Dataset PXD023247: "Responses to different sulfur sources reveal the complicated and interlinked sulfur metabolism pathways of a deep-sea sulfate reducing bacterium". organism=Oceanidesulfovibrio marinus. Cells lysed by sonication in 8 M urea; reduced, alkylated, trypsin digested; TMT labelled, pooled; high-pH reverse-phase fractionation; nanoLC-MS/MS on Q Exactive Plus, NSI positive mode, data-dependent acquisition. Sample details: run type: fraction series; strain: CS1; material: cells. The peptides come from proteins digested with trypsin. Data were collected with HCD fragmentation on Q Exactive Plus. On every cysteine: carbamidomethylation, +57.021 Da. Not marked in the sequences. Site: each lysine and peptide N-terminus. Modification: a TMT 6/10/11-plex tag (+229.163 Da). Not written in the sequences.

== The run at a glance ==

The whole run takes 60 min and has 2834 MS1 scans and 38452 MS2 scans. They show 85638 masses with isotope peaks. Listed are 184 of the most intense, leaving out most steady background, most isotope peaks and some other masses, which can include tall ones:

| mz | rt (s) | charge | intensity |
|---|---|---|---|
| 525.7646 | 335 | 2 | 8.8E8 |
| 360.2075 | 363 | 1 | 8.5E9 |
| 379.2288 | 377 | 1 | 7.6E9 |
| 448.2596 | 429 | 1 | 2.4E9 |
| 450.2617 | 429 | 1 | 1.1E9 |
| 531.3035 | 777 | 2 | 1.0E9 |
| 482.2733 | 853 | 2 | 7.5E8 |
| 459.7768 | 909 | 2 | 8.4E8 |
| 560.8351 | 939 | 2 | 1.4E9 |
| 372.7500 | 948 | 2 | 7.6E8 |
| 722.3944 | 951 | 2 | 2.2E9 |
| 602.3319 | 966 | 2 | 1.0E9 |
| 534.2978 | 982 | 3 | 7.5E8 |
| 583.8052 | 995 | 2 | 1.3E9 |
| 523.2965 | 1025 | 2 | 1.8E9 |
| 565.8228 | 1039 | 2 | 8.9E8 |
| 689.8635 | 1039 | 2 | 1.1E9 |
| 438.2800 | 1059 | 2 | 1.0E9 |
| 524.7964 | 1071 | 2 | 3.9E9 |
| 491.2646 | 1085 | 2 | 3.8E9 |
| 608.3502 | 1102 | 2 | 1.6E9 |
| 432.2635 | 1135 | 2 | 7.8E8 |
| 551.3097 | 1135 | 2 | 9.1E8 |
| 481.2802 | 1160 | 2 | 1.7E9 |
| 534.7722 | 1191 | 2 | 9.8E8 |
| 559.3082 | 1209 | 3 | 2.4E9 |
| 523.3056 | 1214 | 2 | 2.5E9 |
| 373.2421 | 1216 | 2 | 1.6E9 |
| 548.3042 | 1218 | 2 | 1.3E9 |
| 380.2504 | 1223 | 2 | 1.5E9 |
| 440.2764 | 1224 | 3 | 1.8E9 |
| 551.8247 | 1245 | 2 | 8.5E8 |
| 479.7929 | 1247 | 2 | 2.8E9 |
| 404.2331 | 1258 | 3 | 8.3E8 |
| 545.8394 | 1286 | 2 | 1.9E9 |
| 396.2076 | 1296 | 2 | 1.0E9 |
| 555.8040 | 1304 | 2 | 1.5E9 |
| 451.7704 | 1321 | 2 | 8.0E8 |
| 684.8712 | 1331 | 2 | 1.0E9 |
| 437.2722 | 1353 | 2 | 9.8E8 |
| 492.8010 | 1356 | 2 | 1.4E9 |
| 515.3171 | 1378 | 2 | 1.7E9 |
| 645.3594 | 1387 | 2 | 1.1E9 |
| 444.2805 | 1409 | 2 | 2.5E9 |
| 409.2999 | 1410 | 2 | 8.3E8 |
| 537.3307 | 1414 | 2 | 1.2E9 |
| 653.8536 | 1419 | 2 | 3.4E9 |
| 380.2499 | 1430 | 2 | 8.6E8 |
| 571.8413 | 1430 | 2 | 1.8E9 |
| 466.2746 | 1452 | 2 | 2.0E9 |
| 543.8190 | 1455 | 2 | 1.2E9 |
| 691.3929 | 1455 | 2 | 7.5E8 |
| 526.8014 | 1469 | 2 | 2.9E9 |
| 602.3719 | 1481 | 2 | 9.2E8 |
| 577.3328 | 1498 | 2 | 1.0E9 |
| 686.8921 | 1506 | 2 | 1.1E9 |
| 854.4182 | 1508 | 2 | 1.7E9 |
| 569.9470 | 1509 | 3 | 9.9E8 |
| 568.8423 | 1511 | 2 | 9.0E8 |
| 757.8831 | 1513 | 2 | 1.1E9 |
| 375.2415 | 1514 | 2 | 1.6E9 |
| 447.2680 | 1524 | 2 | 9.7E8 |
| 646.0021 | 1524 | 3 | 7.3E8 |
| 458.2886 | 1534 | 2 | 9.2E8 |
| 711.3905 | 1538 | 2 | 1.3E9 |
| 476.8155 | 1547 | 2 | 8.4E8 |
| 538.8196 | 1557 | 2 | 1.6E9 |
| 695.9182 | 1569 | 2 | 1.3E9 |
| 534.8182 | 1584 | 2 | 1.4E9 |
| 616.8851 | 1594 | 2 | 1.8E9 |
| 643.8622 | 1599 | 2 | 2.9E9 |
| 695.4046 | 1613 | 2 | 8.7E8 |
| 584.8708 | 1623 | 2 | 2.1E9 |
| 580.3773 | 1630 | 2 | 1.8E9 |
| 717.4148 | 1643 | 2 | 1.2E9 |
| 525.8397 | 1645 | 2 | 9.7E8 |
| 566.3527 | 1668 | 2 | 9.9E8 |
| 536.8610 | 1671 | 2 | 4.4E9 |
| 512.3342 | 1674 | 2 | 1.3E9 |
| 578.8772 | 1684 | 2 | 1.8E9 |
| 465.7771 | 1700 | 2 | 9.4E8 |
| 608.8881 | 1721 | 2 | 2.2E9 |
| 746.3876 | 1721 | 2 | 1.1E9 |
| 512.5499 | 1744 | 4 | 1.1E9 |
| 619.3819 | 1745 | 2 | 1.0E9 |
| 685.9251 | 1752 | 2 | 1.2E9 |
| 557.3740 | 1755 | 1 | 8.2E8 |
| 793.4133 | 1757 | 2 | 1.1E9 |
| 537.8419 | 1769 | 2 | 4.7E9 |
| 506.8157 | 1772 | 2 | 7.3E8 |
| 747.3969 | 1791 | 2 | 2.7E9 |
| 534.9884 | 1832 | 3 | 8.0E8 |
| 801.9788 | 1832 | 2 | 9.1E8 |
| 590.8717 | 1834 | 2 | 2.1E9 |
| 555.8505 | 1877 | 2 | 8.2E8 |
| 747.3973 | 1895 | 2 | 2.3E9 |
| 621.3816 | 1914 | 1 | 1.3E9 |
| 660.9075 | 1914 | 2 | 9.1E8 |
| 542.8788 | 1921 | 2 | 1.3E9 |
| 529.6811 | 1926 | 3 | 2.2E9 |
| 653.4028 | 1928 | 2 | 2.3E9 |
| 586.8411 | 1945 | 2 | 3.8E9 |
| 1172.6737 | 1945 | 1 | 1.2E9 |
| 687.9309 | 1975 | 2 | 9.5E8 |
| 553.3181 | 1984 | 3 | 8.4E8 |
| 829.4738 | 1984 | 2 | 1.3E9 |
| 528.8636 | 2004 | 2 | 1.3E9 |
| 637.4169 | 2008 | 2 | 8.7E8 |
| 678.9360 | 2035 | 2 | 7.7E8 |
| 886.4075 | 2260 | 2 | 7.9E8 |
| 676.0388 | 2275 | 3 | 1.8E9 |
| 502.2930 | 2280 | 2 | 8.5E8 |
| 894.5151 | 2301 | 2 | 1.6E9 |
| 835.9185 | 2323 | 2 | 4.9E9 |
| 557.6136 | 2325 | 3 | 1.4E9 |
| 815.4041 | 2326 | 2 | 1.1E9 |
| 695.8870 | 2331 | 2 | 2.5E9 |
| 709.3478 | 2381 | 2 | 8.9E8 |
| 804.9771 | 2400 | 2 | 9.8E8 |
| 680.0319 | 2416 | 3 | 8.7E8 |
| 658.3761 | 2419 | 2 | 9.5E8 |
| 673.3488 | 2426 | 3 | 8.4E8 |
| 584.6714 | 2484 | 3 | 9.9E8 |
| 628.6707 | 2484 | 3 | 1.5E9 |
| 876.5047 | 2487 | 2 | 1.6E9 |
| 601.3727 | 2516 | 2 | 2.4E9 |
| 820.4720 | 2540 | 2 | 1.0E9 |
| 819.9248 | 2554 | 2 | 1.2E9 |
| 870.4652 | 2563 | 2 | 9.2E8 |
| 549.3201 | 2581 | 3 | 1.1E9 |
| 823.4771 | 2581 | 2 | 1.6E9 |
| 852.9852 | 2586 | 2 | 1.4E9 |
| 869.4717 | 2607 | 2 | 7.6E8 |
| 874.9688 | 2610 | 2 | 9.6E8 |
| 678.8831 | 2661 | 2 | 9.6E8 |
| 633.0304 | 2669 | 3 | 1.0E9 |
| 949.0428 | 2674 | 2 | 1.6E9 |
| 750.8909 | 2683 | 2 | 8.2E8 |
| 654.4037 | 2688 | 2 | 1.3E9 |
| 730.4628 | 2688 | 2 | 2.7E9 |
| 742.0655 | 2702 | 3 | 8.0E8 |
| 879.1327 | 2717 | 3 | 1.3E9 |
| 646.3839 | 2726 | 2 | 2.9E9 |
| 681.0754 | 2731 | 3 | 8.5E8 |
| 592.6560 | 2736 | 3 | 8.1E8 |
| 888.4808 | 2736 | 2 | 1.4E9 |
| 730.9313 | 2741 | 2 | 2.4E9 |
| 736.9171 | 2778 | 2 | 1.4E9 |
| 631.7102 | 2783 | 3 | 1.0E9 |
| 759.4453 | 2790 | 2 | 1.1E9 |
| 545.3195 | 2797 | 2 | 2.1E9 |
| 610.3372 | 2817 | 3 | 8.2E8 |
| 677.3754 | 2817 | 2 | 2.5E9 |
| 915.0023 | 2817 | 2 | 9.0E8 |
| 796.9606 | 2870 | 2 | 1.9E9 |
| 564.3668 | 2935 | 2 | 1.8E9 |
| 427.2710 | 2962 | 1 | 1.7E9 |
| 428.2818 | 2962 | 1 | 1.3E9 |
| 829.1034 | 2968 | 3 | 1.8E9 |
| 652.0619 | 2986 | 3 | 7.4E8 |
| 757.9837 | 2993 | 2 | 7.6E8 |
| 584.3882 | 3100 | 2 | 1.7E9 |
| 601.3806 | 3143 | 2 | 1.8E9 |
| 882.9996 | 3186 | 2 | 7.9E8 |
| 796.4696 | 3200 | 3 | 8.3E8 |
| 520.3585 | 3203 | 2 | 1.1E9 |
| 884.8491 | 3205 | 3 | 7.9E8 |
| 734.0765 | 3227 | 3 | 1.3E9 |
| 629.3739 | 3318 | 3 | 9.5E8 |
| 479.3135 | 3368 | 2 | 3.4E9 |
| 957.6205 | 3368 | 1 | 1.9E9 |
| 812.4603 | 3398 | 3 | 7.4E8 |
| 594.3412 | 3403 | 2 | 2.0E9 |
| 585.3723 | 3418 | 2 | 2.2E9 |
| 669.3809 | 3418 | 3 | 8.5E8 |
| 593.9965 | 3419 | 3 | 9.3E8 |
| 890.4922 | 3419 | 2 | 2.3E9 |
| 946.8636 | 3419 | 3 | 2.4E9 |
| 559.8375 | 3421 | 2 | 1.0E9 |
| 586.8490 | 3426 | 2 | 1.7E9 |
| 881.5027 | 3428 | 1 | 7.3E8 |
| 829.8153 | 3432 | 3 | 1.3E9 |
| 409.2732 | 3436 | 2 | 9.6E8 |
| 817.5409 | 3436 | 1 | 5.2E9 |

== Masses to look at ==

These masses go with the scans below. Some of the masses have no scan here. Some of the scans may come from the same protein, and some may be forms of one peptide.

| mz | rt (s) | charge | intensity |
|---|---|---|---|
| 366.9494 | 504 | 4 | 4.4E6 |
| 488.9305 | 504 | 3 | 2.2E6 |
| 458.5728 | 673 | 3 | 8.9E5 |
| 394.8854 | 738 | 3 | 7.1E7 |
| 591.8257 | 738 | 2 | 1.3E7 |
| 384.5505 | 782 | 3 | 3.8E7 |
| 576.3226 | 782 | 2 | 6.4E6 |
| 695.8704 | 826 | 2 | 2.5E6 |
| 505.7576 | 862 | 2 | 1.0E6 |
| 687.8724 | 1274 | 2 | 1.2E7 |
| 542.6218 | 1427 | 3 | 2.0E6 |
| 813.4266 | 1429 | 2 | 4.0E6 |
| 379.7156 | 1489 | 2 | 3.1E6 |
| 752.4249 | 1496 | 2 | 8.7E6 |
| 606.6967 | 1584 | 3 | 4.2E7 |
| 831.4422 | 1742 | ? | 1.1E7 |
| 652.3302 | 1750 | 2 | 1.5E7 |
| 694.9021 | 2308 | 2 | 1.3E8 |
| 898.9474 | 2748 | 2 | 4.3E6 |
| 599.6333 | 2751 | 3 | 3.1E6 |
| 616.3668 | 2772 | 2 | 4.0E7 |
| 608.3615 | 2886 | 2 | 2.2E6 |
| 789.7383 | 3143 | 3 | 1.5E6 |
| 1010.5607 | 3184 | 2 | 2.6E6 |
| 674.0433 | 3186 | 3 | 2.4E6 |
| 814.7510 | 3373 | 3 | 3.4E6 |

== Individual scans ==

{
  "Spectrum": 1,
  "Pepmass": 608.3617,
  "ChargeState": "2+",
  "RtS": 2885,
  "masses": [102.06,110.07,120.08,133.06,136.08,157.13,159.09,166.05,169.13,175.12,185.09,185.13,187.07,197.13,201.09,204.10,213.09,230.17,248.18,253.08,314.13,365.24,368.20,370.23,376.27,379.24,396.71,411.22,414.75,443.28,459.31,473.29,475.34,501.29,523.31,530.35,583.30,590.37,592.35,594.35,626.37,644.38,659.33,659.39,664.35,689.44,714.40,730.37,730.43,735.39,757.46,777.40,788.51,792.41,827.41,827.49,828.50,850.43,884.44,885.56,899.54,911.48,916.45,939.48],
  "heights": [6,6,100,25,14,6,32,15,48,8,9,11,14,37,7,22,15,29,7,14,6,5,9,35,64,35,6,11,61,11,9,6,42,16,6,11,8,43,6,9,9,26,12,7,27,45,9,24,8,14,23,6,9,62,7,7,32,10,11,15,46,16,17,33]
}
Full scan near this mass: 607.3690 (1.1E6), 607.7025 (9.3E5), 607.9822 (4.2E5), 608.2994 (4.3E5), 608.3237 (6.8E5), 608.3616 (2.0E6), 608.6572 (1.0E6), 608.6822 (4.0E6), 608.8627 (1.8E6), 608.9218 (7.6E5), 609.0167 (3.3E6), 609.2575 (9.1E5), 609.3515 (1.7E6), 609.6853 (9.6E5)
Leading candidate: ELATIAALAN
P(correct): 0.99
From: Carboxymuconolactone decarboxylase (DQK91_16445, A0A6P1ZD54)
Explained peaks: 899.54 [b7], 828.50 [b6], 230.17 [cleaved tag], 644.38 [b4], 133.06 [y1], 757.46 [b5], 204.10 [y2], 187.07 [y2-NH3], 626.37 [b4-H2O], 102.06 [Imm-E]

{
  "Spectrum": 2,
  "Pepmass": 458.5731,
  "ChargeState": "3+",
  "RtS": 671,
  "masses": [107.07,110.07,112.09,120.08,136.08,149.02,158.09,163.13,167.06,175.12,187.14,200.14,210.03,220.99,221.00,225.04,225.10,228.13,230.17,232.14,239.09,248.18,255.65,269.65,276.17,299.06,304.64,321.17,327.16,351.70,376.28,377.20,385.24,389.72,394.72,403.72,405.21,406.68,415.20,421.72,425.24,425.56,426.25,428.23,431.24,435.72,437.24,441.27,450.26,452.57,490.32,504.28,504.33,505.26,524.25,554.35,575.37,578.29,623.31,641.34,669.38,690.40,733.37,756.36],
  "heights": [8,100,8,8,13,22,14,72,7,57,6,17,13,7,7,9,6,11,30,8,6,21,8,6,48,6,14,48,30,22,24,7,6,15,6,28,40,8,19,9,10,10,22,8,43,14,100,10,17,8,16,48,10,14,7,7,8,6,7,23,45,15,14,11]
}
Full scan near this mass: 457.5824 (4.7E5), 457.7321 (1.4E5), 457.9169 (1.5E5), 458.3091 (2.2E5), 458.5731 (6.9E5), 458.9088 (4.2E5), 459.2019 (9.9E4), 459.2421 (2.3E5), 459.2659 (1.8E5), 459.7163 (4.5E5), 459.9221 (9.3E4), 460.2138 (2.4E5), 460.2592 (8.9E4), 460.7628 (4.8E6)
Leading candidate: M[+15.9949]QLDHVETR
P(correct): 0.99
From: Divergent polysaccharide deacetylase family protein (E8L03_06140, A0ABX6NED5)
Explained peaks: 110.07 [Imm-H], 437.24 [prec-CH4SO^3], 175.12 [y1], 321.17 [y5^2], 276.17 [y2], 504.28 [y4], 669.38 [b4-CH4SO], 405.21 [y3], 230.17 [cleaved tag], 641.34 [y5], 158.09 [y1-NH3], 435.72 [b5^2], 733.37 [b4], 505.26 [b2], 756.36 [y6], 441.27 [b2-CH4SO], 112.09 [Imm-R-NH3], 452.57 [prec-H2O^3], 554.35 [b3-CH4SO], 377.20 [b1]

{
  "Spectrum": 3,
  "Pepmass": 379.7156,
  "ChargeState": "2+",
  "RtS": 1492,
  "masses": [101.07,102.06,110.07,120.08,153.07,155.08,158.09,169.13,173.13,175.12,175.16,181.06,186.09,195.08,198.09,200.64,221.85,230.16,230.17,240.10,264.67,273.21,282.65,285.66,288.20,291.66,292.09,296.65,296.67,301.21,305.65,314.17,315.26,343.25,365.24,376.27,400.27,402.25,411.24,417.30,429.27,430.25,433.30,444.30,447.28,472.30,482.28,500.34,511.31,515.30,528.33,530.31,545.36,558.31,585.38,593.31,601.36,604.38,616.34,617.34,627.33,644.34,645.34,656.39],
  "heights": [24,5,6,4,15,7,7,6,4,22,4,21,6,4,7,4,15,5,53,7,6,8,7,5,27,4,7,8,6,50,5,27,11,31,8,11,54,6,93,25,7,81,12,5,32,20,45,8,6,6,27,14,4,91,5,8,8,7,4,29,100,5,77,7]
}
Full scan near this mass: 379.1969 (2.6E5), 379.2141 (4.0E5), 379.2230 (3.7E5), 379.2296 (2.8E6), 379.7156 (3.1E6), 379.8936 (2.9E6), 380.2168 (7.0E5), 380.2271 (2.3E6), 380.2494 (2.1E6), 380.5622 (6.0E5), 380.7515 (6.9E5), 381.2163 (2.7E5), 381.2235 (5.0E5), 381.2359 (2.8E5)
Leading candidate: unknown

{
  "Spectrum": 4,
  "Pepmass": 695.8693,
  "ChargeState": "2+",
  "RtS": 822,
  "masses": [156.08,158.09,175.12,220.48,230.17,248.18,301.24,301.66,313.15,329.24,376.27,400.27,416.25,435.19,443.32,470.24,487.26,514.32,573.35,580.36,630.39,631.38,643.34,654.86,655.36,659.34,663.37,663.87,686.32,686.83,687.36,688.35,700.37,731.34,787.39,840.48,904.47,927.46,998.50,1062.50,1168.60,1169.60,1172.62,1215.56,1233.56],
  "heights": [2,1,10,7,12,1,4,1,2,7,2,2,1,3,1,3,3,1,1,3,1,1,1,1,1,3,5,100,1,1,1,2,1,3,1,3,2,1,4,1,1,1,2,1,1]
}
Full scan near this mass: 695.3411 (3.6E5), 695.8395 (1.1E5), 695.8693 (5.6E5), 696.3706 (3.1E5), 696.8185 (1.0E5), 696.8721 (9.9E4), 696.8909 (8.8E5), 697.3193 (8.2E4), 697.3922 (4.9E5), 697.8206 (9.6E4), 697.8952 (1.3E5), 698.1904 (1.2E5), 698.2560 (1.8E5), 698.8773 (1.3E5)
Leading candidate: VANSM[+15.9949]GVPGGTR
P(correct): 0.99
From: Divergent polysaccharide deacetylase family protein (E8L03_06140, A0ABX6NED5)
Explained peaks: 663.87 [prec-CH4SO^2], 230.17 [cleaved tag], 175.12 [y1], 329.24 [b1], 998.50 [y11-CH4SO], 301.24 [a1], 470.24 [y5-NH3], 487.26 [y5], 840.48 [b7-CH4SO], 904.47 [b7], 400.27 [b2], 1062.50 [y11], 643.34 [y7], 787.39 [b6-H2O], 687.36 [prec-NH3^2], 158.09 [y1-NH3], 927.46 [y10-CH4SO], 514.32 [b3]

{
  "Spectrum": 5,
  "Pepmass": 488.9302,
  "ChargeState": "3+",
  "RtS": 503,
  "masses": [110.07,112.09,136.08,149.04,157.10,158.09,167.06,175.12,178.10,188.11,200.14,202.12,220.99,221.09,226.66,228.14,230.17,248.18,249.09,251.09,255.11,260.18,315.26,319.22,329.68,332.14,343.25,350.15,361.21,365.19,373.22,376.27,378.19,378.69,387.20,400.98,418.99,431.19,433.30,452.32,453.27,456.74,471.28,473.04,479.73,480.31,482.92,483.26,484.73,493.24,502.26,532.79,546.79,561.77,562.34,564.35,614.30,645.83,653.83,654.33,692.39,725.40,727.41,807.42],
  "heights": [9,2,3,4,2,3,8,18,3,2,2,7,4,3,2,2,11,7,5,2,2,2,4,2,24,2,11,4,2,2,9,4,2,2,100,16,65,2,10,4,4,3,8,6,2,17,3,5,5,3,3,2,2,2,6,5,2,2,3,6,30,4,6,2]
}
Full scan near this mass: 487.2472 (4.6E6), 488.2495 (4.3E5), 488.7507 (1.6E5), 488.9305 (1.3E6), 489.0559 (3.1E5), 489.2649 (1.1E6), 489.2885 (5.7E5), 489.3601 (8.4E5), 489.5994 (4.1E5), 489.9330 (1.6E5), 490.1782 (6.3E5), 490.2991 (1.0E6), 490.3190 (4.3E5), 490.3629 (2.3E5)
Leading candidate: LHPDDREPTR
P(correct): 0.99
From: Sensory/regulatory protein RpfC (DQK91_15265, A0A6P1ZDP1)
Explained peaks: 387.20 [y6^2], 692.39 [b4], 329.68 [y5^2], 175.12 [y1], 480.31 [b2], 230.17 [cleaved tag], 343.25 [b1], 373.22 [y3], 110.07 [Imm-H], 483.26 [prec-NH3^3], 484.73 [y8-NH3^2], 452.32 [a2], 350.15 [HPD internal], 315.26 [a1], 502.26 [y4], 493.24 [y8^2], 482.92 [prec-H2O^3], 158.09 [y1-NH3], 112.09 [Imm-R-NH3], 378.19 [y6-H2O^2], 807.42 [b5], 561.77 [y9^2], 378.69 [y6-NH3^2], 645.83 [b9^2], 546.79 [b7^2]

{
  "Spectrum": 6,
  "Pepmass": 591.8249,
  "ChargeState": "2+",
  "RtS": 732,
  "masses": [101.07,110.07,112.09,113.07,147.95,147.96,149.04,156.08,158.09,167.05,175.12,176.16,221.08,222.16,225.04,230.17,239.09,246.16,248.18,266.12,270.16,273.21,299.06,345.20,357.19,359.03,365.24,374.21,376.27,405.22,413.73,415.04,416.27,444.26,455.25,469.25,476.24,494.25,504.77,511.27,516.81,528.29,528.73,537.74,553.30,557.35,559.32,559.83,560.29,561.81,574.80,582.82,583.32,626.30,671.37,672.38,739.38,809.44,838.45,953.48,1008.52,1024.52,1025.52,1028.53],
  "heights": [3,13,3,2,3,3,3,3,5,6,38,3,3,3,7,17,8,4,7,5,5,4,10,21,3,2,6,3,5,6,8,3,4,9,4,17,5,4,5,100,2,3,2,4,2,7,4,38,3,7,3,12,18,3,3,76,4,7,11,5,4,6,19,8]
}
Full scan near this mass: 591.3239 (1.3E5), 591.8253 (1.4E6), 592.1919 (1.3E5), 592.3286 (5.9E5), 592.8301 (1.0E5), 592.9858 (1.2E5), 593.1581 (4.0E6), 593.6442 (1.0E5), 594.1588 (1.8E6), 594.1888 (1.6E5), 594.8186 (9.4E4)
Leading candidate: DVLDHQAR
P(correct): 0.99
From: Carboxymuconolactone decarboxylase (DQK91_16445, A0A6P1ZD54)
Explained peaks: 511.27 [y4], 672.38 [b4], 175.12 [y1], 345.20 [b1], 583.32 [prec-NH3^2], 469.25 [b6^2], 230.17 [cleaved tag], 110.07 [Imm-H], 582.82 [prec-H2O^2], 838.45 [y7], 444.26 [b2], 557.35 [b3], 809.44 [b5], 405.22 [b5^2], 504.77 [b7^2], 158.09 [y1-NH3], 266.12 [HQ internal], 246.16 [y2], 416.27 [a2], 739.38 [y6], 494.25 [y4-NH3], 101.07 [Imm-Q], 374.21 [y3], 357.19 [y3-NH3], 112.09 [Imm-R-NH3], 626.30 [y5]

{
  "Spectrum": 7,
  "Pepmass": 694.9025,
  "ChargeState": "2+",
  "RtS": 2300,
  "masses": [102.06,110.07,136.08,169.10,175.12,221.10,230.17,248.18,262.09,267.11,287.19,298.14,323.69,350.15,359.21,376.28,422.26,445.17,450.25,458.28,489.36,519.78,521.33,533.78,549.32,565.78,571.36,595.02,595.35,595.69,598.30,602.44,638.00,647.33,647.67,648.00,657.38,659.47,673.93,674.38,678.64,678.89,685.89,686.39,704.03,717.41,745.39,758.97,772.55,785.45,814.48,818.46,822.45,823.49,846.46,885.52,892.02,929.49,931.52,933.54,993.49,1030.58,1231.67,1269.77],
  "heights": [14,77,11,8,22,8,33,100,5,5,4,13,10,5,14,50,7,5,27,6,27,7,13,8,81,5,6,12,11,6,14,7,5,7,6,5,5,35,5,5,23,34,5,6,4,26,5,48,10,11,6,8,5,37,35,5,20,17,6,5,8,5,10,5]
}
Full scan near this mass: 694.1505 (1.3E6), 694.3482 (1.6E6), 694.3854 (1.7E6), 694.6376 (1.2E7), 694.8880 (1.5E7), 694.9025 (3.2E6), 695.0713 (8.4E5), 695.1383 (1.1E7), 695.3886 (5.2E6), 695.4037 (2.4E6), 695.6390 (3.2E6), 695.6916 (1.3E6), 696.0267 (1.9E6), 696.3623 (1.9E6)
Leading candidate: EVLQSVLSER
P(correct): 0.90
From: Carboxymuconolactone decarboxylase (DQK91_16445, A0A6P1ZD54)
Explained peaks: 230.17 [cleaved tag], 175.12 [y1], 359.21 [b1], 102.06 [Imm-E], 571.36 [b3], 686.39 [prec-NH3^2], 458.28 [b2], 931.52 [y8], 1030.58 [y9], 885.52 [b6], 685.89 [prec-H2O^2]

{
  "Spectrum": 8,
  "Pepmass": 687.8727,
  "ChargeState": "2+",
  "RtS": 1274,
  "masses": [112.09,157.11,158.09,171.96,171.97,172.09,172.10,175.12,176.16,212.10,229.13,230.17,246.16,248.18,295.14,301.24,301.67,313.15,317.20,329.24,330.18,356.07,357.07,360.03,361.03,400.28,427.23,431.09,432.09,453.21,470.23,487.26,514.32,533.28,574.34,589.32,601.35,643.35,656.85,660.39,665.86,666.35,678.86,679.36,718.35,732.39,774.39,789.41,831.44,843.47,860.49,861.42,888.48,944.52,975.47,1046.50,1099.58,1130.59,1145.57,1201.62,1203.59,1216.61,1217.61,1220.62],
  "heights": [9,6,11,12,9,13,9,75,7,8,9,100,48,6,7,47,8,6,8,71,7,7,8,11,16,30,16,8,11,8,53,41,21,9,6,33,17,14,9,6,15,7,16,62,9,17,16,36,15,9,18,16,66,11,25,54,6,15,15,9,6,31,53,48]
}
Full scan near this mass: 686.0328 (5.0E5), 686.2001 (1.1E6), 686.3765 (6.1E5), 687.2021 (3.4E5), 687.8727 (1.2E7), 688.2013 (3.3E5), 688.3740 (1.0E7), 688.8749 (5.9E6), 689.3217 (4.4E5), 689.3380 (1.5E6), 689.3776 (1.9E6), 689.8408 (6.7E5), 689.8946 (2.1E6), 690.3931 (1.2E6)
Compared with scan 4, the neutral mass is about 15.99 Da lighter. Recurring here: that scan's b1, b2, b3, y1, y5 and y7. Moved by the same mass: scan 4's b7 to 888.48, y11 to 1046.50.
Leading candidate: VANSMGVPGGTR
P(correct): 0.99
From: Divergent polysaccharide deacetylase family protein (E8L03_06140, A0ABX6NED5)
Explained peaks: 230.17 [cleaved tag], 175.12 [y1], 329.24 [b1], 888.48 [b7], 679.36 [prec-NH3^2], 1046.50 [y11], 470.23 [y5-NH3], 301.24 [a1], 487.26 [y5], 789.41 [b6], 400.28 [b2], 975.47 [y10], 514.32 [b3], 860.49 [a7], 601.35 [b4], 732.39 [b5], 678.86 [prec-H2O^2], 774.39 [y8], 861.42 [y9], 643.35 [y7], 158.09 [y1-NH3], 112.09 [Imm-R-NH3], 212.10 [PGG internal], 313.15 [PGGT internal], 157.11 [y1-H2O], 1099.58 [b10]

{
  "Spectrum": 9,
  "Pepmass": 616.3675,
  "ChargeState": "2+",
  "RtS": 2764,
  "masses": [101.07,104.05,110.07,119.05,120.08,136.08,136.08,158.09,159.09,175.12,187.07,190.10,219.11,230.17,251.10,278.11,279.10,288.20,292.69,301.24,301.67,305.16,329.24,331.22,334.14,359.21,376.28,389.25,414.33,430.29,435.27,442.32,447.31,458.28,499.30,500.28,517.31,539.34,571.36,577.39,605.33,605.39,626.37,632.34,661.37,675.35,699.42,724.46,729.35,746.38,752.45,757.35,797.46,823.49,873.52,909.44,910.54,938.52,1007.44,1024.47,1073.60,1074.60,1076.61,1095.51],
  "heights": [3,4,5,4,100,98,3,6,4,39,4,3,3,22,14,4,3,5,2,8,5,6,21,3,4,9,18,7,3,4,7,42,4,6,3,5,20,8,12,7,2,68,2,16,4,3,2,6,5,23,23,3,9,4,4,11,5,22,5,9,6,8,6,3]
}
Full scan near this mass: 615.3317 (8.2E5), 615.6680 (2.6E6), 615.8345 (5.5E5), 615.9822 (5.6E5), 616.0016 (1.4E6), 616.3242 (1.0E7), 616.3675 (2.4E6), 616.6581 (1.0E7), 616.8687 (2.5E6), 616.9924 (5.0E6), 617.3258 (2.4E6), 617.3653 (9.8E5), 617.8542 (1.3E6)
Leading candidate: EVLPEIFR
P(correct): 0.99
From: Sensory/regulatory protein RpfC (DQK91_15265, A0A6P1ZDP1)
Explained peaks: 120.08 [Imm-F], 175.12 [y1], 230.17 [cleaved tag], 571.36 [b3], 797.46 [b5], 359.21 [b1], 435.27 [y3], 158.09 [y1-NH3], 458.28 [b2], 305.16 [y2-NH3], 910.54 [b6], 873.52 [y7], 430.29 [a2], 661.37 [y5], 331.22 [a1]
Probable co-eluting peptide: VLYFADYNDQTLR, 3+, precursor 616.32. Ions: 288.20 [y2], 389.25 [y3], 442.32 [b2], 517.31 [y4], 605.39 [b3], 632.34 [y5], 746.38 [y6], 752.45 [b4], 823.49 [b5], 909.44 [y7], 938.52 [b6], 1024.47 [y8], 1095.51 [y9]

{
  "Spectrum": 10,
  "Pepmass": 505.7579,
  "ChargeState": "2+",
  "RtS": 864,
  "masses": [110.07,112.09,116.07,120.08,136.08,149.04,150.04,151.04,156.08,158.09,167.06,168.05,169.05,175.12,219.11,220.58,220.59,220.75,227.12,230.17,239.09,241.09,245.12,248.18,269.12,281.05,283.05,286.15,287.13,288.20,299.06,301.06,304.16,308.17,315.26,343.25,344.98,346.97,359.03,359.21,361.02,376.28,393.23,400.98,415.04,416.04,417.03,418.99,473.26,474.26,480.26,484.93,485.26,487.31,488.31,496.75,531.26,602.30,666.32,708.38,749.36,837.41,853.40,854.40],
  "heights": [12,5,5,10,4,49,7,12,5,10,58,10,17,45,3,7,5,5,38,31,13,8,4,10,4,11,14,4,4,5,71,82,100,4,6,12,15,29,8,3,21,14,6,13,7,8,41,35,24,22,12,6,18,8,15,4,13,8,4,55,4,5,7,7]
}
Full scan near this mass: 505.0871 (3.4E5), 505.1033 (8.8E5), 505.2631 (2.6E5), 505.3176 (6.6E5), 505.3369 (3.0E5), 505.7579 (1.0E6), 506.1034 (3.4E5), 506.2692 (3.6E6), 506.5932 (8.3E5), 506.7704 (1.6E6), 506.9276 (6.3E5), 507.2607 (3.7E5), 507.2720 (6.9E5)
Leading candidate: DADAFSR
P(correct): 0.90
From: Sensory/regulatory protein RpfC (DQK91_15265, A0A6P1ZDP1)
Explained peaks: 175.12 [y1], 230.17 [cleaved tag], 531.26 [b3], 480.26 [y4], 158.09 [y1-NH3], 120.08 [Imm-F], 602.30 [b4], 112.09 [Imm-R-NH3], 666.32 [y6], 245.12 [y2-NH3], 749.36 [b5], 496.75 [prec-H2O^2]

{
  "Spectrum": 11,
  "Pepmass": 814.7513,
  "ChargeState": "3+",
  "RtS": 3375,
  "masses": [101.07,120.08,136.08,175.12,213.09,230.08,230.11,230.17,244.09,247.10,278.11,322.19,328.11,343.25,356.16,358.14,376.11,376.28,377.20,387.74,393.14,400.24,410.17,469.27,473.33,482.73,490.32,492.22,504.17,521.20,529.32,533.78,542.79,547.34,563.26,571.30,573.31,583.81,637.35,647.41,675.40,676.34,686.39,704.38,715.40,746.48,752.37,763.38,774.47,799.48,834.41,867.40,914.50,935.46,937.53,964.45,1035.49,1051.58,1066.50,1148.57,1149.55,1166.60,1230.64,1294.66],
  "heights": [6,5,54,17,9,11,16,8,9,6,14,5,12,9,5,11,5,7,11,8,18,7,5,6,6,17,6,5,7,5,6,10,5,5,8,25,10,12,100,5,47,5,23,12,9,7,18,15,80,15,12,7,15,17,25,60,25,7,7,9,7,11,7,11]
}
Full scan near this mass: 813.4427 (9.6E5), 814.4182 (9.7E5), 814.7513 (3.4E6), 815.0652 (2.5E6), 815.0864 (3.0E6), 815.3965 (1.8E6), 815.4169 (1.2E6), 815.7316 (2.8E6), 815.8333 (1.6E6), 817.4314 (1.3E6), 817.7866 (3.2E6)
Leading candidate: LFGQVYNDQLAPDDPFAFR
P(correct): 0.99
From: Pyruvate, water dikinase (DQK91_09765, A0A6P1ZKS1)
Explained peaks: 637.35 [y5], 774.47 [b5], 964.45 [y8], 136.08 [Imm-Y], 675.40 [b4], 1035.49 [y9], 937.53 [b6], 752.37 [y6], 393.14 [YND internal], 482.73 [y8^2], 175.12 [y1], 278.11 [YN internal], 328.11 [PDD internal], 1294.66 [b9], 230.08 [ND internal], 358.14 [NDQ internal], 1166.60 [b8], 343.25 [b1], 213.09 [PD internal], 1148.57 [y10], 244.09 [DQ internal], 230.17 [cleaved tag], 1051.58 [b7], 867.40 [y7], 746.48 [a5], 490.32 [b2], 101.07 [Imm-Q], 521.20 [YNDQ internal], 547.34 [b3], 322.19 [y2], 120.08 [Imm-F], 647.41 [a4]
Probable co-eluting peptide: DLDLIDSTGAM[+15.9949]MTASLADAMR, 3+, precursor 815.06. Ions: 377.20 [y3], 563.26 [y5], 573.31 [b3], 676.34 [y6], 686.39 [b4], 763.38 [y7], 799.48 [b5], 834.41 [y8], 914.50 [b6], 935.46 [y9], 1066.50 [y10], 1230.64 [b10]

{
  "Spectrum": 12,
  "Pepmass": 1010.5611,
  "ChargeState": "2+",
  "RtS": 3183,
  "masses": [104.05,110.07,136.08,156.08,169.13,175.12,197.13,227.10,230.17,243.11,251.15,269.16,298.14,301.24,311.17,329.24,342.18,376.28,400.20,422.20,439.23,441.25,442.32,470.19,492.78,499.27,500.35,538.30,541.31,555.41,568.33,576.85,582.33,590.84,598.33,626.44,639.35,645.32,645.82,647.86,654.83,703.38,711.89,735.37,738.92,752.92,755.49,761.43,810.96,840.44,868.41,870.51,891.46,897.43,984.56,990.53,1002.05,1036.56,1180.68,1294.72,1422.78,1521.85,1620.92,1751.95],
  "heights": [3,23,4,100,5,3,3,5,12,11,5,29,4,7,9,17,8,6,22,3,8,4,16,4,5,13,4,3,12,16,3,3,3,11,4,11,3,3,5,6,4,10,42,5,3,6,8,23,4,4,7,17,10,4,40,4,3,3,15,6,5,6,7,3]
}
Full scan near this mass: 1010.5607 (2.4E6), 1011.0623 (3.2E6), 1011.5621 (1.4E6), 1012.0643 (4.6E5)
Leading candidate: VLLAEDNPVNQVVMLH
P(correct): 0.99
From: Sensory/regulatory protein RpfC (DQK91_15265, A0A6P1ZDP1)
Explained peaks: 156.08 [y1], 984.56 [b7], 269.16 [y2], 110.07 [Imm-H], 400.20 [y3], 870.51 [b6], 329.24 [b1], 442.32 [b2], 555.41 [b3], 1180.68 [b9], 499.27 [y4], 230.17 [cleaved tag], 243.11 [NQ internal], 626.44 [b4], 311.17 [NPV internal], 342.18 [VNQ internal], 755.49 [b5], 439.23 [PVNQ internal], 301.24 [a1], 1620.92 [b13], 1294.72 [b10], 1521.85 [b12], 251.15 [y2-H2O], 1422.78 [b11], 169.13 [PV-CO internal], 441.25 [VNQV internal], 598.33 [y5], 840.44 [y7], 197.13 [PV internal], 1002.05 [prec-NH3^2], 1751.95 [b14], 104.05 [Imm-M], 1036.56 [y9], 538.30 [PVNQV internal]

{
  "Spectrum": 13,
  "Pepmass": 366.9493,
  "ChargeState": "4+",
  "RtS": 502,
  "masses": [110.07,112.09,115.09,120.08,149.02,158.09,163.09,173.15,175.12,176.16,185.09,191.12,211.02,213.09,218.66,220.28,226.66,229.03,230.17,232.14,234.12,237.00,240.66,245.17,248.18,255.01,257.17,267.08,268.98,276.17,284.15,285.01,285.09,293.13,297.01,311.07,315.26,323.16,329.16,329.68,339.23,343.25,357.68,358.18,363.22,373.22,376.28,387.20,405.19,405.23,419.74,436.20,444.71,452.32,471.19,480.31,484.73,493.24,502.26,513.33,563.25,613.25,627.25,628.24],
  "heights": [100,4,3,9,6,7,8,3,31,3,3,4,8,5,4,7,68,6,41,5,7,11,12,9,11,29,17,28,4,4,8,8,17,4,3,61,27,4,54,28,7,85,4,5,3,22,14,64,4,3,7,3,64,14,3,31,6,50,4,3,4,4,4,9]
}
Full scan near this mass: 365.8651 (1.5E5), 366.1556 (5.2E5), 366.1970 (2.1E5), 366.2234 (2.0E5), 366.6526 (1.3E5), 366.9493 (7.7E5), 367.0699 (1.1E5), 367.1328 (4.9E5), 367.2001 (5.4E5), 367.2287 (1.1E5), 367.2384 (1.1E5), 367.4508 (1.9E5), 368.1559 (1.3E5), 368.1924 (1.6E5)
Same neutral mass as scan 5, at another charge and at about the same time. Recurring here: scan 5's b1, b2, y1, y3, y4, y5^2, y6^2 and y8^2.
Leading candidate: LHPDDREPTR
P(correct): 0.99
From: Sensory/regulatory protein RpfC (DQK91_15265, A0A6P1ZDP1)
Explained peaks: 110.07 [Imm-H], 343.25 [b1], 387.20 [y6^2], 444.71 [y7^2], 329.16 [y8^3], 493.24 [y8^2], 230.17 [cleaved tag], 175.12 [y1], 480.31 [b2], 329.68 [y5^2], 315.26 [a1], 373.22 [y3], 452.32 [a2], 240.66 [b2^2], 158.09 [y1-NH3], 484.73 [y8-NH3^2], 213.09 [PD internal], 502.26 [y4], 112.09 [Imm-R-NH3], 276.17 [y2], 613.25 [PDDRE internal], 185.09 [PD-CO internal], 436.20 [y7-NH3^2]

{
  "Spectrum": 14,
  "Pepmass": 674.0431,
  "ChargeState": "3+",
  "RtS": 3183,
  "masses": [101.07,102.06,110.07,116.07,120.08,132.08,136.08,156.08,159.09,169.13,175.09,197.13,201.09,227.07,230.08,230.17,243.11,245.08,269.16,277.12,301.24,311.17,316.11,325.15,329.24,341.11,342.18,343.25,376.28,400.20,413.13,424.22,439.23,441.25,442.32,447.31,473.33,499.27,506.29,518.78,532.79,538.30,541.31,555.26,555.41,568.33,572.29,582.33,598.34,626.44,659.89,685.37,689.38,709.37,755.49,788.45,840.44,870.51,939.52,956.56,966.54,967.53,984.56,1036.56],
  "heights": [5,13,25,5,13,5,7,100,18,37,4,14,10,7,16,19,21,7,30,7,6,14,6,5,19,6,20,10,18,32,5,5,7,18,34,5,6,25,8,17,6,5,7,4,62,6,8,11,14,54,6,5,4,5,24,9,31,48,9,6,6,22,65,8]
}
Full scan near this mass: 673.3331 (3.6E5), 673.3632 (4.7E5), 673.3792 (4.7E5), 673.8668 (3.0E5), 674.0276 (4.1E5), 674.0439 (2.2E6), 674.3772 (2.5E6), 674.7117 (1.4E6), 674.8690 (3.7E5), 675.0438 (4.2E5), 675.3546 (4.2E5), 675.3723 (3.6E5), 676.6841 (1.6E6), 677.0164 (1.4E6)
The same neutral mass as scan 12, at another charge and at about the same time. The peaks in common include that scan's b7, y1, y2, y3, y4, y5, y7 and y9.
Leading candidate: VLLAEDNPVNQVVMLH
P(correct): 0.99
From: Sensory/regulatory protein RpfC (DQK91_15265, A0A6P1ZDP1)
Explained peaks: 156.08 [y1], 984.56 [b7], 555.41 [b3], 626.44 [b4], 870.51 [b6], 169.13 [PV-CO internal], 442.32 [b2], 400.20 [y3], 840.44 [y7], 269.16 [y2], 110.07 [Imm-H], 499.27 [y4], 755.49 [b5], 967.53 [b7-NH3], 243.11 [NQ internal], 342.18 [VNQ internal], 329.24 [b1], 230.17 [cleaved tag], 441.25 [VNQV internal], 518.78 [y9^2], 230.08 [DN internal], 197.13 [PV internal], 598.34 [y5], 311.17 [NPV internal], 102.06 [Imm-E], 201.09 [AE internal], 1036.56 [y9], 227.07 [ED-H2O internal], 439.23 [PVNQ internal], 245.08 [ED internal], 966.54 [b7-H2O], 316.11 [AED internal], 956.56 [a7], 301.24 [a1], 538.30 [PVNQV internal], 709.37 [y6-NH3], 101.07 [Imm-Q]

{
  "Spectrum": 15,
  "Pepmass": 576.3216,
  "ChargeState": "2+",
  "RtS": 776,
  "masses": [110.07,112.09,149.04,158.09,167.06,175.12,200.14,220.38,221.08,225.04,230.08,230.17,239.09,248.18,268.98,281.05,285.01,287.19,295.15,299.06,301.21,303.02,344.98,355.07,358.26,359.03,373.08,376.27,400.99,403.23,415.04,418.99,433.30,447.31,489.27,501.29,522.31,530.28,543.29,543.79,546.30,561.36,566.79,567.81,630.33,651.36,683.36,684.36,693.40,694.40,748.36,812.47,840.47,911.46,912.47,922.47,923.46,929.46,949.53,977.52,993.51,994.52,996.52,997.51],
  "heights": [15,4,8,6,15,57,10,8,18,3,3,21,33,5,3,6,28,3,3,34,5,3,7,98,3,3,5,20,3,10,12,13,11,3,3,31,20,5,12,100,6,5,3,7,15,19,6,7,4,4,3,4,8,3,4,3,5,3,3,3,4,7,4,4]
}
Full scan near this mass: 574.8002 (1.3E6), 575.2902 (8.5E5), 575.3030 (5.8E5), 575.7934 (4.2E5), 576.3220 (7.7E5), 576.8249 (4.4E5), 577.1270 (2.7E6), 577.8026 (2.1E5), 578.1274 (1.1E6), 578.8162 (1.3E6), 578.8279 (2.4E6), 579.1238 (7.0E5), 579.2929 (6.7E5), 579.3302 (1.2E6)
Leading candidate: GVDEPLHR
P(correct): 0.99
From: Sensory/regulatory protein RpfC (DQK91_15265, A0A6P1ZDP1)
Explained peaks: 175.12 [y1], 501.29 [b3], 230.17 [cleaved tag], 522.31 [y4], 651.36 [y5], 630.33 [b4], 110.07 [Imm-H], 840.47 [b6], 567.81 [prec-NH3^2], 158.09 [y1-NH3], 812.47 [a6], 112.09 [Imm-R-NH3], 295.15 [y2-NH3], 977.52 [b7], 358.26 [a2], 489.27 [b7^2], 287.19 [b1], 949.53 [a7]

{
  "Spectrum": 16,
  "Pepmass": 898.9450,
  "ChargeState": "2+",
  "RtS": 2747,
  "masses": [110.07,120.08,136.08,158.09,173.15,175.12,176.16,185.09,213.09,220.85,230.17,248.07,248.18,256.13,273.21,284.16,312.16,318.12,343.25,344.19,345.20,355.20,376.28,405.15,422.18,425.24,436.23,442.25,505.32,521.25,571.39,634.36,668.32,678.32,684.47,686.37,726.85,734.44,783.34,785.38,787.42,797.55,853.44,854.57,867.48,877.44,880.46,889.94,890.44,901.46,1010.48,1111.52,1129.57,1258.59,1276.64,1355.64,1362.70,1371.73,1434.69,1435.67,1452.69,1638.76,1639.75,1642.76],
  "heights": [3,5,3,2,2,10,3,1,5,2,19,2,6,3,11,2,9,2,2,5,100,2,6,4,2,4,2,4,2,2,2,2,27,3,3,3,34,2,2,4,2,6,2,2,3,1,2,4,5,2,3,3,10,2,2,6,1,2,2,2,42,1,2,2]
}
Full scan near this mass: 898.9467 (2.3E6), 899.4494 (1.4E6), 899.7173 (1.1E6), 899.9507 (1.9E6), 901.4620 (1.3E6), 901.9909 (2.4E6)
Leading candidate: DPPFTNLDFVSCR
P(correct): 0.99
From: Sensory/regulatory protein RpfC (DQK91_15265, A0A6P1ZDP1)
Explained peaks: 345.20 [b1], 1452.69 [y12], 726.85 [y12^2], 668.32 [y5], 230.17 [cleaved tag], 175.12 [y1], 1129.57 [b8], 1355.64 [y11], 120.08 [Imm-F], 890.44 [prec-H2O^2 13C], 405.15 [y3-NH3], 442.25 [b2], 889.94 [prec-H2O^2], 686.37 [b4], 1111.52 [y9], 678.32 [y11^2], 1010.48 [y8], 422.18 [y3], 158.09 [y1-NH3], 783.34 [y6], 318.12 [y2-NH3], 248.07 [SC internal], 1435.67 [y12-NH3], 1276.64 [b9], 1258.59 [y10], 901.46 [b6], 1434.69 [y12-H2O], 521.25 [y4], 787.42 [b5]

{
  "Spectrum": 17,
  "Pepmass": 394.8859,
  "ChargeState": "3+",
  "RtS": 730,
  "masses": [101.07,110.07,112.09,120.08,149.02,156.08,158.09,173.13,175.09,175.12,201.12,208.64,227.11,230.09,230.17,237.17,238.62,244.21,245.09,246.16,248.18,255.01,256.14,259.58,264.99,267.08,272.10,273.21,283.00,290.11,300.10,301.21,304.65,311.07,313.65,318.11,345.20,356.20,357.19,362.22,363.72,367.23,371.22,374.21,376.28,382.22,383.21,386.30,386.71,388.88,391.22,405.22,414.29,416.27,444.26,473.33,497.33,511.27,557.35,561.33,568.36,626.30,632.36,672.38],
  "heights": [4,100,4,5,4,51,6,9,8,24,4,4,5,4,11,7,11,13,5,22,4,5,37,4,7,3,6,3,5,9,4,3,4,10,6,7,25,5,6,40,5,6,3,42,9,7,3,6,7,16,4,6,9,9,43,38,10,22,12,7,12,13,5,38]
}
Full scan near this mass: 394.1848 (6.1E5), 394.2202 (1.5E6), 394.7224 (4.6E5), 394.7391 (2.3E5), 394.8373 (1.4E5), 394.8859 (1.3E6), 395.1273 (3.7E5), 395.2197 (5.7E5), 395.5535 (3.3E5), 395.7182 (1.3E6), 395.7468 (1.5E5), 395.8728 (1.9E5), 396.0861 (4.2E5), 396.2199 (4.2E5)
Same neutral mass as scan 6, at another charge and at about the same time. The peaks in common include that scan's b3, b4, b5^2, y1, y2, y3, y4 and y5.
Leading candidate: DVLDHQAR
P(correct): 0.99
From: Carboxymuconolactone decarboxylase (DQK91_16445, A0A6P1ZD54)
Explained peaks: 110.07 [Imm-H], 444.26 [b2], 374.21 [y3], 672.38 [b4], 256.14 [y4^2], 345.20 [b1], 175.12 [y1], 246.16 [y2], 511.27 [y4], 388.88 [prec-H2O^3], 626.30 [y5], 557.35 [b3], 230.17 [cleaved tag], 416.27 [a2], 357.19 [y3-NH3], 405.22 [b5^2], 313.65 [y5^2], 158.09 [y1-NH3], 356.20 [y3-H2O], 101.07 [Imm-Q], 112.09 [Imm-R-NH3], 304.65 [y5-H2O^2]

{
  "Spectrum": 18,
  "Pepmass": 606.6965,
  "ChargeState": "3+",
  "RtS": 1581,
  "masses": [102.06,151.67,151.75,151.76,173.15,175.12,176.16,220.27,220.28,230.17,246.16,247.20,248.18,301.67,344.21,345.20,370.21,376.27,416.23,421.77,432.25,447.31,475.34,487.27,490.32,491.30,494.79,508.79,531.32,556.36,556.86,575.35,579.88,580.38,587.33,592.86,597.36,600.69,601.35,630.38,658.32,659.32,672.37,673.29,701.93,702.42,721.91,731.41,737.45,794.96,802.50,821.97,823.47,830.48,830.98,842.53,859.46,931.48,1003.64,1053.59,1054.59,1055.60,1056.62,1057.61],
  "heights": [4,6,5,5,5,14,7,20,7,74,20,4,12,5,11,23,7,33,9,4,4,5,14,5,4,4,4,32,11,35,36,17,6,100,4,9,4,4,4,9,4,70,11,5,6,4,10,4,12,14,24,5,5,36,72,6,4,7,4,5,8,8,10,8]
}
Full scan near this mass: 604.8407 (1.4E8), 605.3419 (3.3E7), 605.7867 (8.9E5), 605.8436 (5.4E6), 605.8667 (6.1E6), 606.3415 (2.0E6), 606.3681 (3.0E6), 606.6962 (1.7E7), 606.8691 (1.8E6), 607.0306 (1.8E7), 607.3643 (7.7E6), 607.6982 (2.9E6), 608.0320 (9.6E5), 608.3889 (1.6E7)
Leading candidate: DAAGDKPVMVK
P(correct): 0.99
From: Dihydroorotate dehydrogenase (pyrD, A0ABX6NJV3)
Explained peaks: 580.38 [y6^2], 230.17 [cleaved tag], 659.32 [b5], 376.27 [y1], 508.79 [b6^2], 802.50 [y5], 345.20 [b1], 475.34 [y2], 737.45 [y10^2], 672.37 [b9^2], 721.91 [b10^2], 416.23 [b2], 701.93 [y9^2], 487.27 [b3], 601.35 [AGDK internal], 600.69 [prec-H2O^3]

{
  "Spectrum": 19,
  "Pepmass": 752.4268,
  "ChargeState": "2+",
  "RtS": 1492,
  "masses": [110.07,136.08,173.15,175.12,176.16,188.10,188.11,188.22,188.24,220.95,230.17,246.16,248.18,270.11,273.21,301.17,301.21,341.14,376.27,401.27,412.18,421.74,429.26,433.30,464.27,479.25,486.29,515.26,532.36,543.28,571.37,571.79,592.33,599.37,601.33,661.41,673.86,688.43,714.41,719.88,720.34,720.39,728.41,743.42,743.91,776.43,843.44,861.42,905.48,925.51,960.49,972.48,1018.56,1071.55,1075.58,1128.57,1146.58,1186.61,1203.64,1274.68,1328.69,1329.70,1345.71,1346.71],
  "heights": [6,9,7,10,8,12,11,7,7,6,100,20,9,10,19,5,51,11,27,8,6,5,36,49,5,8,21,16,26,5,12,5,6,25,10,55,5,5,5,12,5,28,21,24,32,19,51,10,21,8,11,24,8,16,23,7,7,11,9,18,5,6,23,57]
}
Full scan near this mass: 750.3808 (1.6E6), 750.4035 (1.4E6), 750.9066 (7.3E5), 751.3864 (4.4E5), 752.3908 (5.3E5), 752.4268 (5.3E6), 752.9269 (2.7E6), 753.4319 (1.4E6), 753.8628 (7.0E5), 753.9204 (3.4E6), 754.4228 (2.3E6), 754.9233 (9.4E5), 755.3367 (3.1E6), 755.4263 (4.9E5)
Leading candidate: AQGIEDEVGK
P(correct): 0.99
From: Carboxymuconolactone decarboxylase (DQK91_16445, A0A6P1ZD54)
Explained peaks: 230.17 [cleaved tag], 661.41 [y4], 843.44 [b6], 301.21 [b1], 433.30 [y2], 429.26 [b2], 743.91 [prec-NH3^2], 376.27 [y1], 532.36 [y3], 599.37 [b4], 972.48 [b7], 743.42 [prec-H2O^2], 1075.58 [y8], 486.29 [b3], 728.41 [b5], 905.48 [y6], 273.21 [a1], 776.43 [y5], 1071.55 [b8], 571.37 [a4], 1186.61 [y9-NH3], 1203.64 [y9], 401.27 [a2], 1018.56 [y7], 1128.57 [b9]

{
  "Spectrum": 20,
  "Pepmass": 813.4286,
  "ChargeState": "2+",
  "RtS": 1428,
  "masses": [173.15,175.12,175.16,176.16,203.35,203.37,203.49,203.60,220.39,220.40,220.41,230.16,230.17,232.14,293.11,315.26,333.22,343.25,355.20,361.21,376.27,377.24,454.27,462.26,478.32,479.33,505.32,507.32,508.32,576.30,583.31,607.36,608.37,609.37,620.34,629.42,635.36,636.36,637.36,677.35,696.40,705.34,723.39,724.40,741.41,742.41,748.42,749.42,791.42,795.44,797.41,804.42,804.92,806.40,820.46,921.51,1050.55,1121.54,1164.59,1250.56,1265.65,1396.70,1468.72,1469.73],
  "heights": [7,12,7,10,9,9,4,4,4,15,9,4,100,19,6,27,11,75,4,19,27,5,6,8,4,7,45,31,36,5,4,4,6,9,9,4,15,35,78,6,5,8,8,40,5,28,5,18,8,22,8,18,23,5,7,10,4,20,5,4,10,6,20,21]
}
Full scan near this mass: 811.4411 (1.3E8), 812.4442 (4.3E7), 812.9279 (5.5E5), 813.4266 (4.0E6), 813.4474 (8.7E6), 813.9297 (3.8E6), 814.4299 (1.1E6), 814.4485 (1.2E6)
Leading candidate: MTNETSLDEK
P(correct): 0.99
From: Carboxymuconolactone decarboxylase (DQK91_16445, A0A6P1ZD54)
Explained peaks: 230.17 [cleaved tag], 505.32 [y2], 376.27 [y1], 804.92 [prec-NH3^2], 1121.54 [b8], 361.21 [b1], 804.42 [prec-H2O^2], 333.22 [a1], 921.51 [y6], 1265.65 [y9], 620.34 [y3], 705.34 [b4], 462.26 [b2], 820.46 [y5], 677.35 [a4], 576.30 [b3], 806.40 [b5], 1164.59 [y8], 1050.55 [y7], 1250.56 [b9]

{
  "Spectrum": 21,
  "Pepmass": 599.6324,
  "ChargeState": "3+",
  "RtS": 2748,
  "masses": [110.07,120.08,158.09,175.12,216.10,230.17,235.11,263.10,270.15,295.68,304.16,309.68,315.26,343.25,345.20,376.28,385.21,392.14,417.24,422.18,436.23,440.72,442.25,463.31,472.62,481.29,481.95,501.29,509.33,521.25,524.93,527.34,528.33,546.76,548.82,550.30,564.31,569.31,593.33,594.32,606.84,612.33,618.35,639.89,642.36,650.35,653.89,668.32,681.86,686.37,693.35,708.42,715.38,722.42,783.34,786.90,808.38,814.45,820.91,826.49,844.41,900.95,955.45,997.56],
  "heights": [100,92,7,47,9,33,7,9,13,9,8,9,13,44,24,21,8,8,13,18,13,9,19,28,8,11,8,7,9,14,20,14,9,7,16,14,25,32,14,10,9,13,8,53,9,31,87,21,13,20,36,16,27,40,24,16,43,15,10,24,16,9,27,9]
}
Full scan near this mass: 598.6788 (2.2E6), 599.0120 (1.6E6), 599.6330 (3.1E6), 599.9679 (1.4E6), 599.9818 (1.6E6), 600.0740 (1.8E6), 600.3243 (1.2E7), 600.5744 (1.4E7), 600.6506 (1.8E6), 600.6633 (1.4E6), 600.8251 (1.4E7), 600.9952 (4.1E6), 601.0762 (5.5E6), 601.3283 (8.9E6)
Same neutral mass as scan 16, at another charge and at about the same time. Shared peaks include that scan's b1, b2, b4, y1, y3, y4, y5 and y6.
Leading candidate: DPPFTNLDFVSCR
P(correct): 0.99
From: Sensory/regulatory protein RpfC (DQK91_15265, A0A6P1ZDP1)
Explained peaks: 120.08 [Imm-F], 175.12 [y1], 230.17 [cleaved tag], 783.34 [y6], 345.20 [b1], 668.32 [y5], 686.37 [b4], 442.25 [b2], 422.18 [y3], 521.25 [y4], 158.09 [y1-NH3]
Probable co-eluting peptide: LPSALDNRPLHFDEFLER, 4+, precursor 600.32. Ions: 304.16 [y2], 417.24 [y3], 527.34 [b3], 564.31 [y4], 693.35 [y5], 808.38 [y6], 826.49 [b6], 955.45 [y7]

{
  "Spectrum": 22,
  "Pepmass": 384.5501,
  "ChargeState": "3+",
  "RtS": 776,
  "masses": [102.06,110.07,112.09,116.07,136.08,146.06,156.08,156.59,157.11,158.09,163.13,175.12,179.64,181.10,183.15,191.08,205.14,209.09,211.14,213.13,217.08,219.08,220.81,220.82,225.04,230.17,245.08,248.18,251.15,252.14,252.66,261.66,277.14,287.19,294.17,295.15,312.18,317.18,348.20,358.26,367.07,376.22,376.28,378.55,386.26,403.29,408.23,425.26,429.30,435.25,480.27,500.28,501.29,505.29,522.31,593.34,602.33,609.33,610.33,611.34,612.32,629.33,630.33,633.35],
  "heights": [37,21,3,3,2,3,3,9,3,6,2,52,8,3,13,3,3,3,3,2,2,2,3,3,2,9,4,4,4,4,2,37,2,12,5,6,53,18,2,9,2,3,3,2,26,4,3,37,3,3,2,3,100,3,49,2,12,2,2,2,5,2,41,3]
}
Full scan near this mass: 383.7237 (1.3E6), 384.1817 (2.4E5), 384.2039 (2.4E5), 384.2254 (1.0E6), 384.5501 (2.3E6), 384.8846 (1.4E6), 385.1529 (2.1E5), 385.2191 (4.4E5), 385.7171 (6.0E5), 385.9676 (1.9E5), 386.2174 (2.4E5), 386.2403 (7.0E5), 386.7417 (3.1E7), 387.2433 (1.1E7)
The same neutral mass as scan 15, at another charge and at about the same time. Recurring here: scan 15's b1, b3, b4, y1 and y4.
Leading candidate: GVDEPLHR
P(correct): 0.99
From: Sensory/regulatory protein RpfC (DQK91_15265, A0A6P1ZDP1)
Explained peaks: 501.29 [b3], 312.18 [y2], 175.12 [y1], 522.31 [y4], 630.33 [b4], 102.06 [Imm-E], 261.66 [y4^2], 425.26 [y3], 386.26 [b2], 110.07 [Imm-H], 317.18 [y5-H2O^2], 183.15 [PL-CO internal], 287.19 [b1], 602.33 [a4], 156.59 [y2^2], 358.26 [a2], 230.17 [cleaved tag], 158.09 [y1-NH3], 295.15 [y2-NH3], 294.17 [y2-H2O], 612.32 [b4-H2O], 251.15 [LH internal], 245.08 [DE internal], 633.35 [y5-H2O], 505.29 [y4-NH3], 112.09 [Imm-R-NH3], 211.14 [PL internal], 157.11 [y1-H2O], 408.23 [y3-NH3], 348.20 [PLH internal], 378.55 [prec-H2O^3], 480.27 [b7-H2O^2], 213.13 [y3^2], 217.08 [DE-CO internal]

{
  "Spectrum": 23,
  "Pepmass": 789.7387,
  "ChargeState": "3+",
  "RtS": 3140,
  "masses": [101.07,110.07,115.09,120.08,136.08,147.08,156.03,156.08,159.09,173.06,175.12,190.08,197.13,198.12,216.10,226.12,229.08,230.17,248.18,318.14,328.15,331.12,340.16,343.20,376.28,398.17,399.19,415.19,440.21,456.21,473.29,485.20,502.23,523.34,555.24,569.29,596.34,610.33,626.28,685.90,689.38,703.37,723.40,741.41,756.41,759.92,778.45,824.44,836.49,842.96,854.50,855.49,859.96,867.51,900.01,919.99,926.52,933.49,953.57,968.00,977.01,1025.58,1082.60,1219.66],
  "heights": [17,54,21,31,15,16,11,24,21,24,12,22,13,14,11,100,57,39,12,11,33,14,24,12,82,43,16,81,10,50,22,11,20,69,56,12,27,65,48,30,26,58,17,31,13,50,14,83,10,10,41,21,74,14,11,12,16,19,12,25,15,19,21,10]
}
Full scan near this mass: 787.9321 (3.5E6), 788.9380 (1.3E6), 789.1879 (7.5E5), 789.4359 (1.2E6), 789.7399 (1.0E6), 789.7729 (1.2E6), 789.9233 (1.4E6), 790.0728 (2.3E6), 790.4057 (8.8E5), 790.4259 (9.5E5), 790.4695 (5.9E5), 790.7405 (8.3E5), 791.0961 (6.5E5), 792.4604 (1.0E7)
Leading candidate: ATAPEGVAVGHWLEAFSPQNG
P(correct): 0.99
From: 4Fe-4S dicluster domain-containing protein (E8L03_09710, A0ABX6NF03)
Explained peaks: 226.12 [PQ internal], 824.44 [b14^2], 415.19 [y4], 859.96 [b15^2], 610.33 [b11^2], 703.37 [b12^2], 110.07 [Imm-H], 759.92 [b13^2], 398.17 [y4-NH3], 230.17 [cleaved tag], 120.08 [Imm-F], 968.00 [b17-H2O^2], 340.16 [PQN internal], 173.06 [y2-NH3], 473.29 [b3], 190.08 [y2], 159.09 [Imm-W], 1082.60 [b10], 502.23 [y5], 933.49 [b16^2], 1025.58 [b9], 101.07 [Imm-Q], 926.52 [b8], 399.19 [TAPE internal], 977.01 [b17^2], 198.12 [PQ-CO internal], 756.41 [b6], 485.20 [y5-NH3], 318.14 [y3], 1219.66 [b11]

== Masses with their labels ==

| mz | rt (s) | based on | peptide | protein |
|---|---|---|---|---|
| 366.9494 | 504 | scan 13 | LHPDDREPTR | Sensory/regulatory protein RpfC (A0A6P1ZDP1) |
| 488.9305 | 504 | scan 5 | LHPDDREPTR | Sensory/regulatory protein RpfC (A0A6P1ZDP1) |
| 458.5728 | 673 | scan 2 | M[+15.9949]QLDHVETR | Divergent polysaccharide deacetylase family protein (A0ABX6NED5) |
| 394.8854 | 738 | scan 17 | DVLDHQAR | Carboxymuconolactone decarboxylase (A0A6P1ZD54) |
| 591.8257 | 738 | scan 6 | DVLDHQAR | Carboxymuconolactone decarboxylase (A0A6P1ZD54) |
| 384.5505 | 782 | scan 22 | GVDEPLHR | Sensory/regulatory protein RpfC (A0A6P1ZDP1) |
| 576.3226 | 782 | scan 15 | GVDEPLHR | Sensory/regulatory protein RpfC (A0A6P1ZDP1) |
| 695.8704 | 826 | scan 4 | VANSM[+15.9949]GVPGGTR | Divergent polysaccharide deacetylase family protein (A0ABX6NED5) |
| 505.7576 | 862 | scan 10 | DADAFSR | Sensory/regulatory protein RpfC (A0A6P1ZDP1) |
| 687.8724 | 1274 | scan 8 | VANSMGVPGGTR | Divergent polysaccharide deacetylase family protein (A0ABX6NED5) |
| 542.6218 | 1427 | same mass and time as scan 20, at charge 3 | MTNETSLDEK | Carboxymuconolactone decarboxylase (A0A6P1ZD54) |
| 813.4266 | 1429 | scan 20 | MTNETSLDEK | Carboxymuconolactone decarboxylase (A0A6P1ZD54) |
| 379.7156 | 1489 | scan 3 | unknown | - |
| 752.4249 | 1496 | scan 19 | AQGIEDEVGK | Carboxymuconolactone decarboxylase (A0A6P1ZD54) |
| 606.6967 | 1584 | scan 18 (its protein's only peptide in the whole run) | DAAGDKPVMVK | pyrD (rests on one peptide) |
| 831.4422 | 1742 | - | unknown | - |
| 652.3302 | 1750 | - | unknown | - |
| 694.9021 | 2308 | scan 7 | EVLQSVLSER | Carboxymuconolactone decarboxylase (A0A6P1ZD54) |
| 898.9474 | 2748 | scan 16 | DPPFTNLDFVSCR | Sensory/regulatory protein RpfC (A0A6P1ZDP1) |
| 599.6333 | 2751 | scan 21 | DPPFTNLDFVSCR | Sensory/regulatory protein RpfC (A0A6P1ZDP1) |
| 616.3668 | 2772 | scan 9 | EVLPEIFR | Sensory/regulatory protein RpfC (A0A6P1ZDP1) |
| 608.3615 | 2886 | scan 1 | ELATIAALAN | Carboxymuconolactone decarboxylase (A0A6P1ZD54) |
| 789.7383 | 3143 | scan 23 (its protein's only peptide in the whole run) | ATAPEGVAVGHWLEAFSPQNG | 4Fe-4S dicluster domain-containing protein (A0ABX6NF03) (rests on one peptide) |
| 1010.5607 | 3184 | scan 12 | VLLAEDNPVNQVVMLH | Sensory/regulatory protein RpfC (A0A6P1ZDP1) |
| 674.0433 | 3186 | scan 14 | VLLAEDNPVNQVVMLH | Sensory/regulatory protein RpfC (A0A6P1ZDP1) |
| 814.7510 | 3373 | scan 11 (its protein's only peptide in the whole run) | LFGQVYNDQLAPDDPFAFR | Pyruvate, water dikinase (A0A6P1ZKS1) (rests on one peptide) |

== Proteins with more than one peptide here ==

- Scans 1, 6, 7, 17, 19 and 20: 5 peptides of Carboxymuconolactone decarboxylase (DQK91_16445, A0A6P1ZD54). These scans cover residues 28-37, 105-114, 171-188 and 234-243 of its 244 residues.
- Scans 2, 4 and 8: 2 peptides of Divergent polysaccharide deacetylase family protein (E8L03_06140, A0ABX6NED5). These scans cover residues 142-150 and 372-383 of its 464 residues.
- Scans 5, 9, 10, 12, 13, 14, 15, 16, 21 and 22: 6 peptides of Sensory/regulatory protein RpfC (DQK91_15265, A0A6P1ZDP1). These scans cover residues 106-113, 288-294, 298-305, 410-422, 1425-1434 and 1763-1778 of its 1897 residues.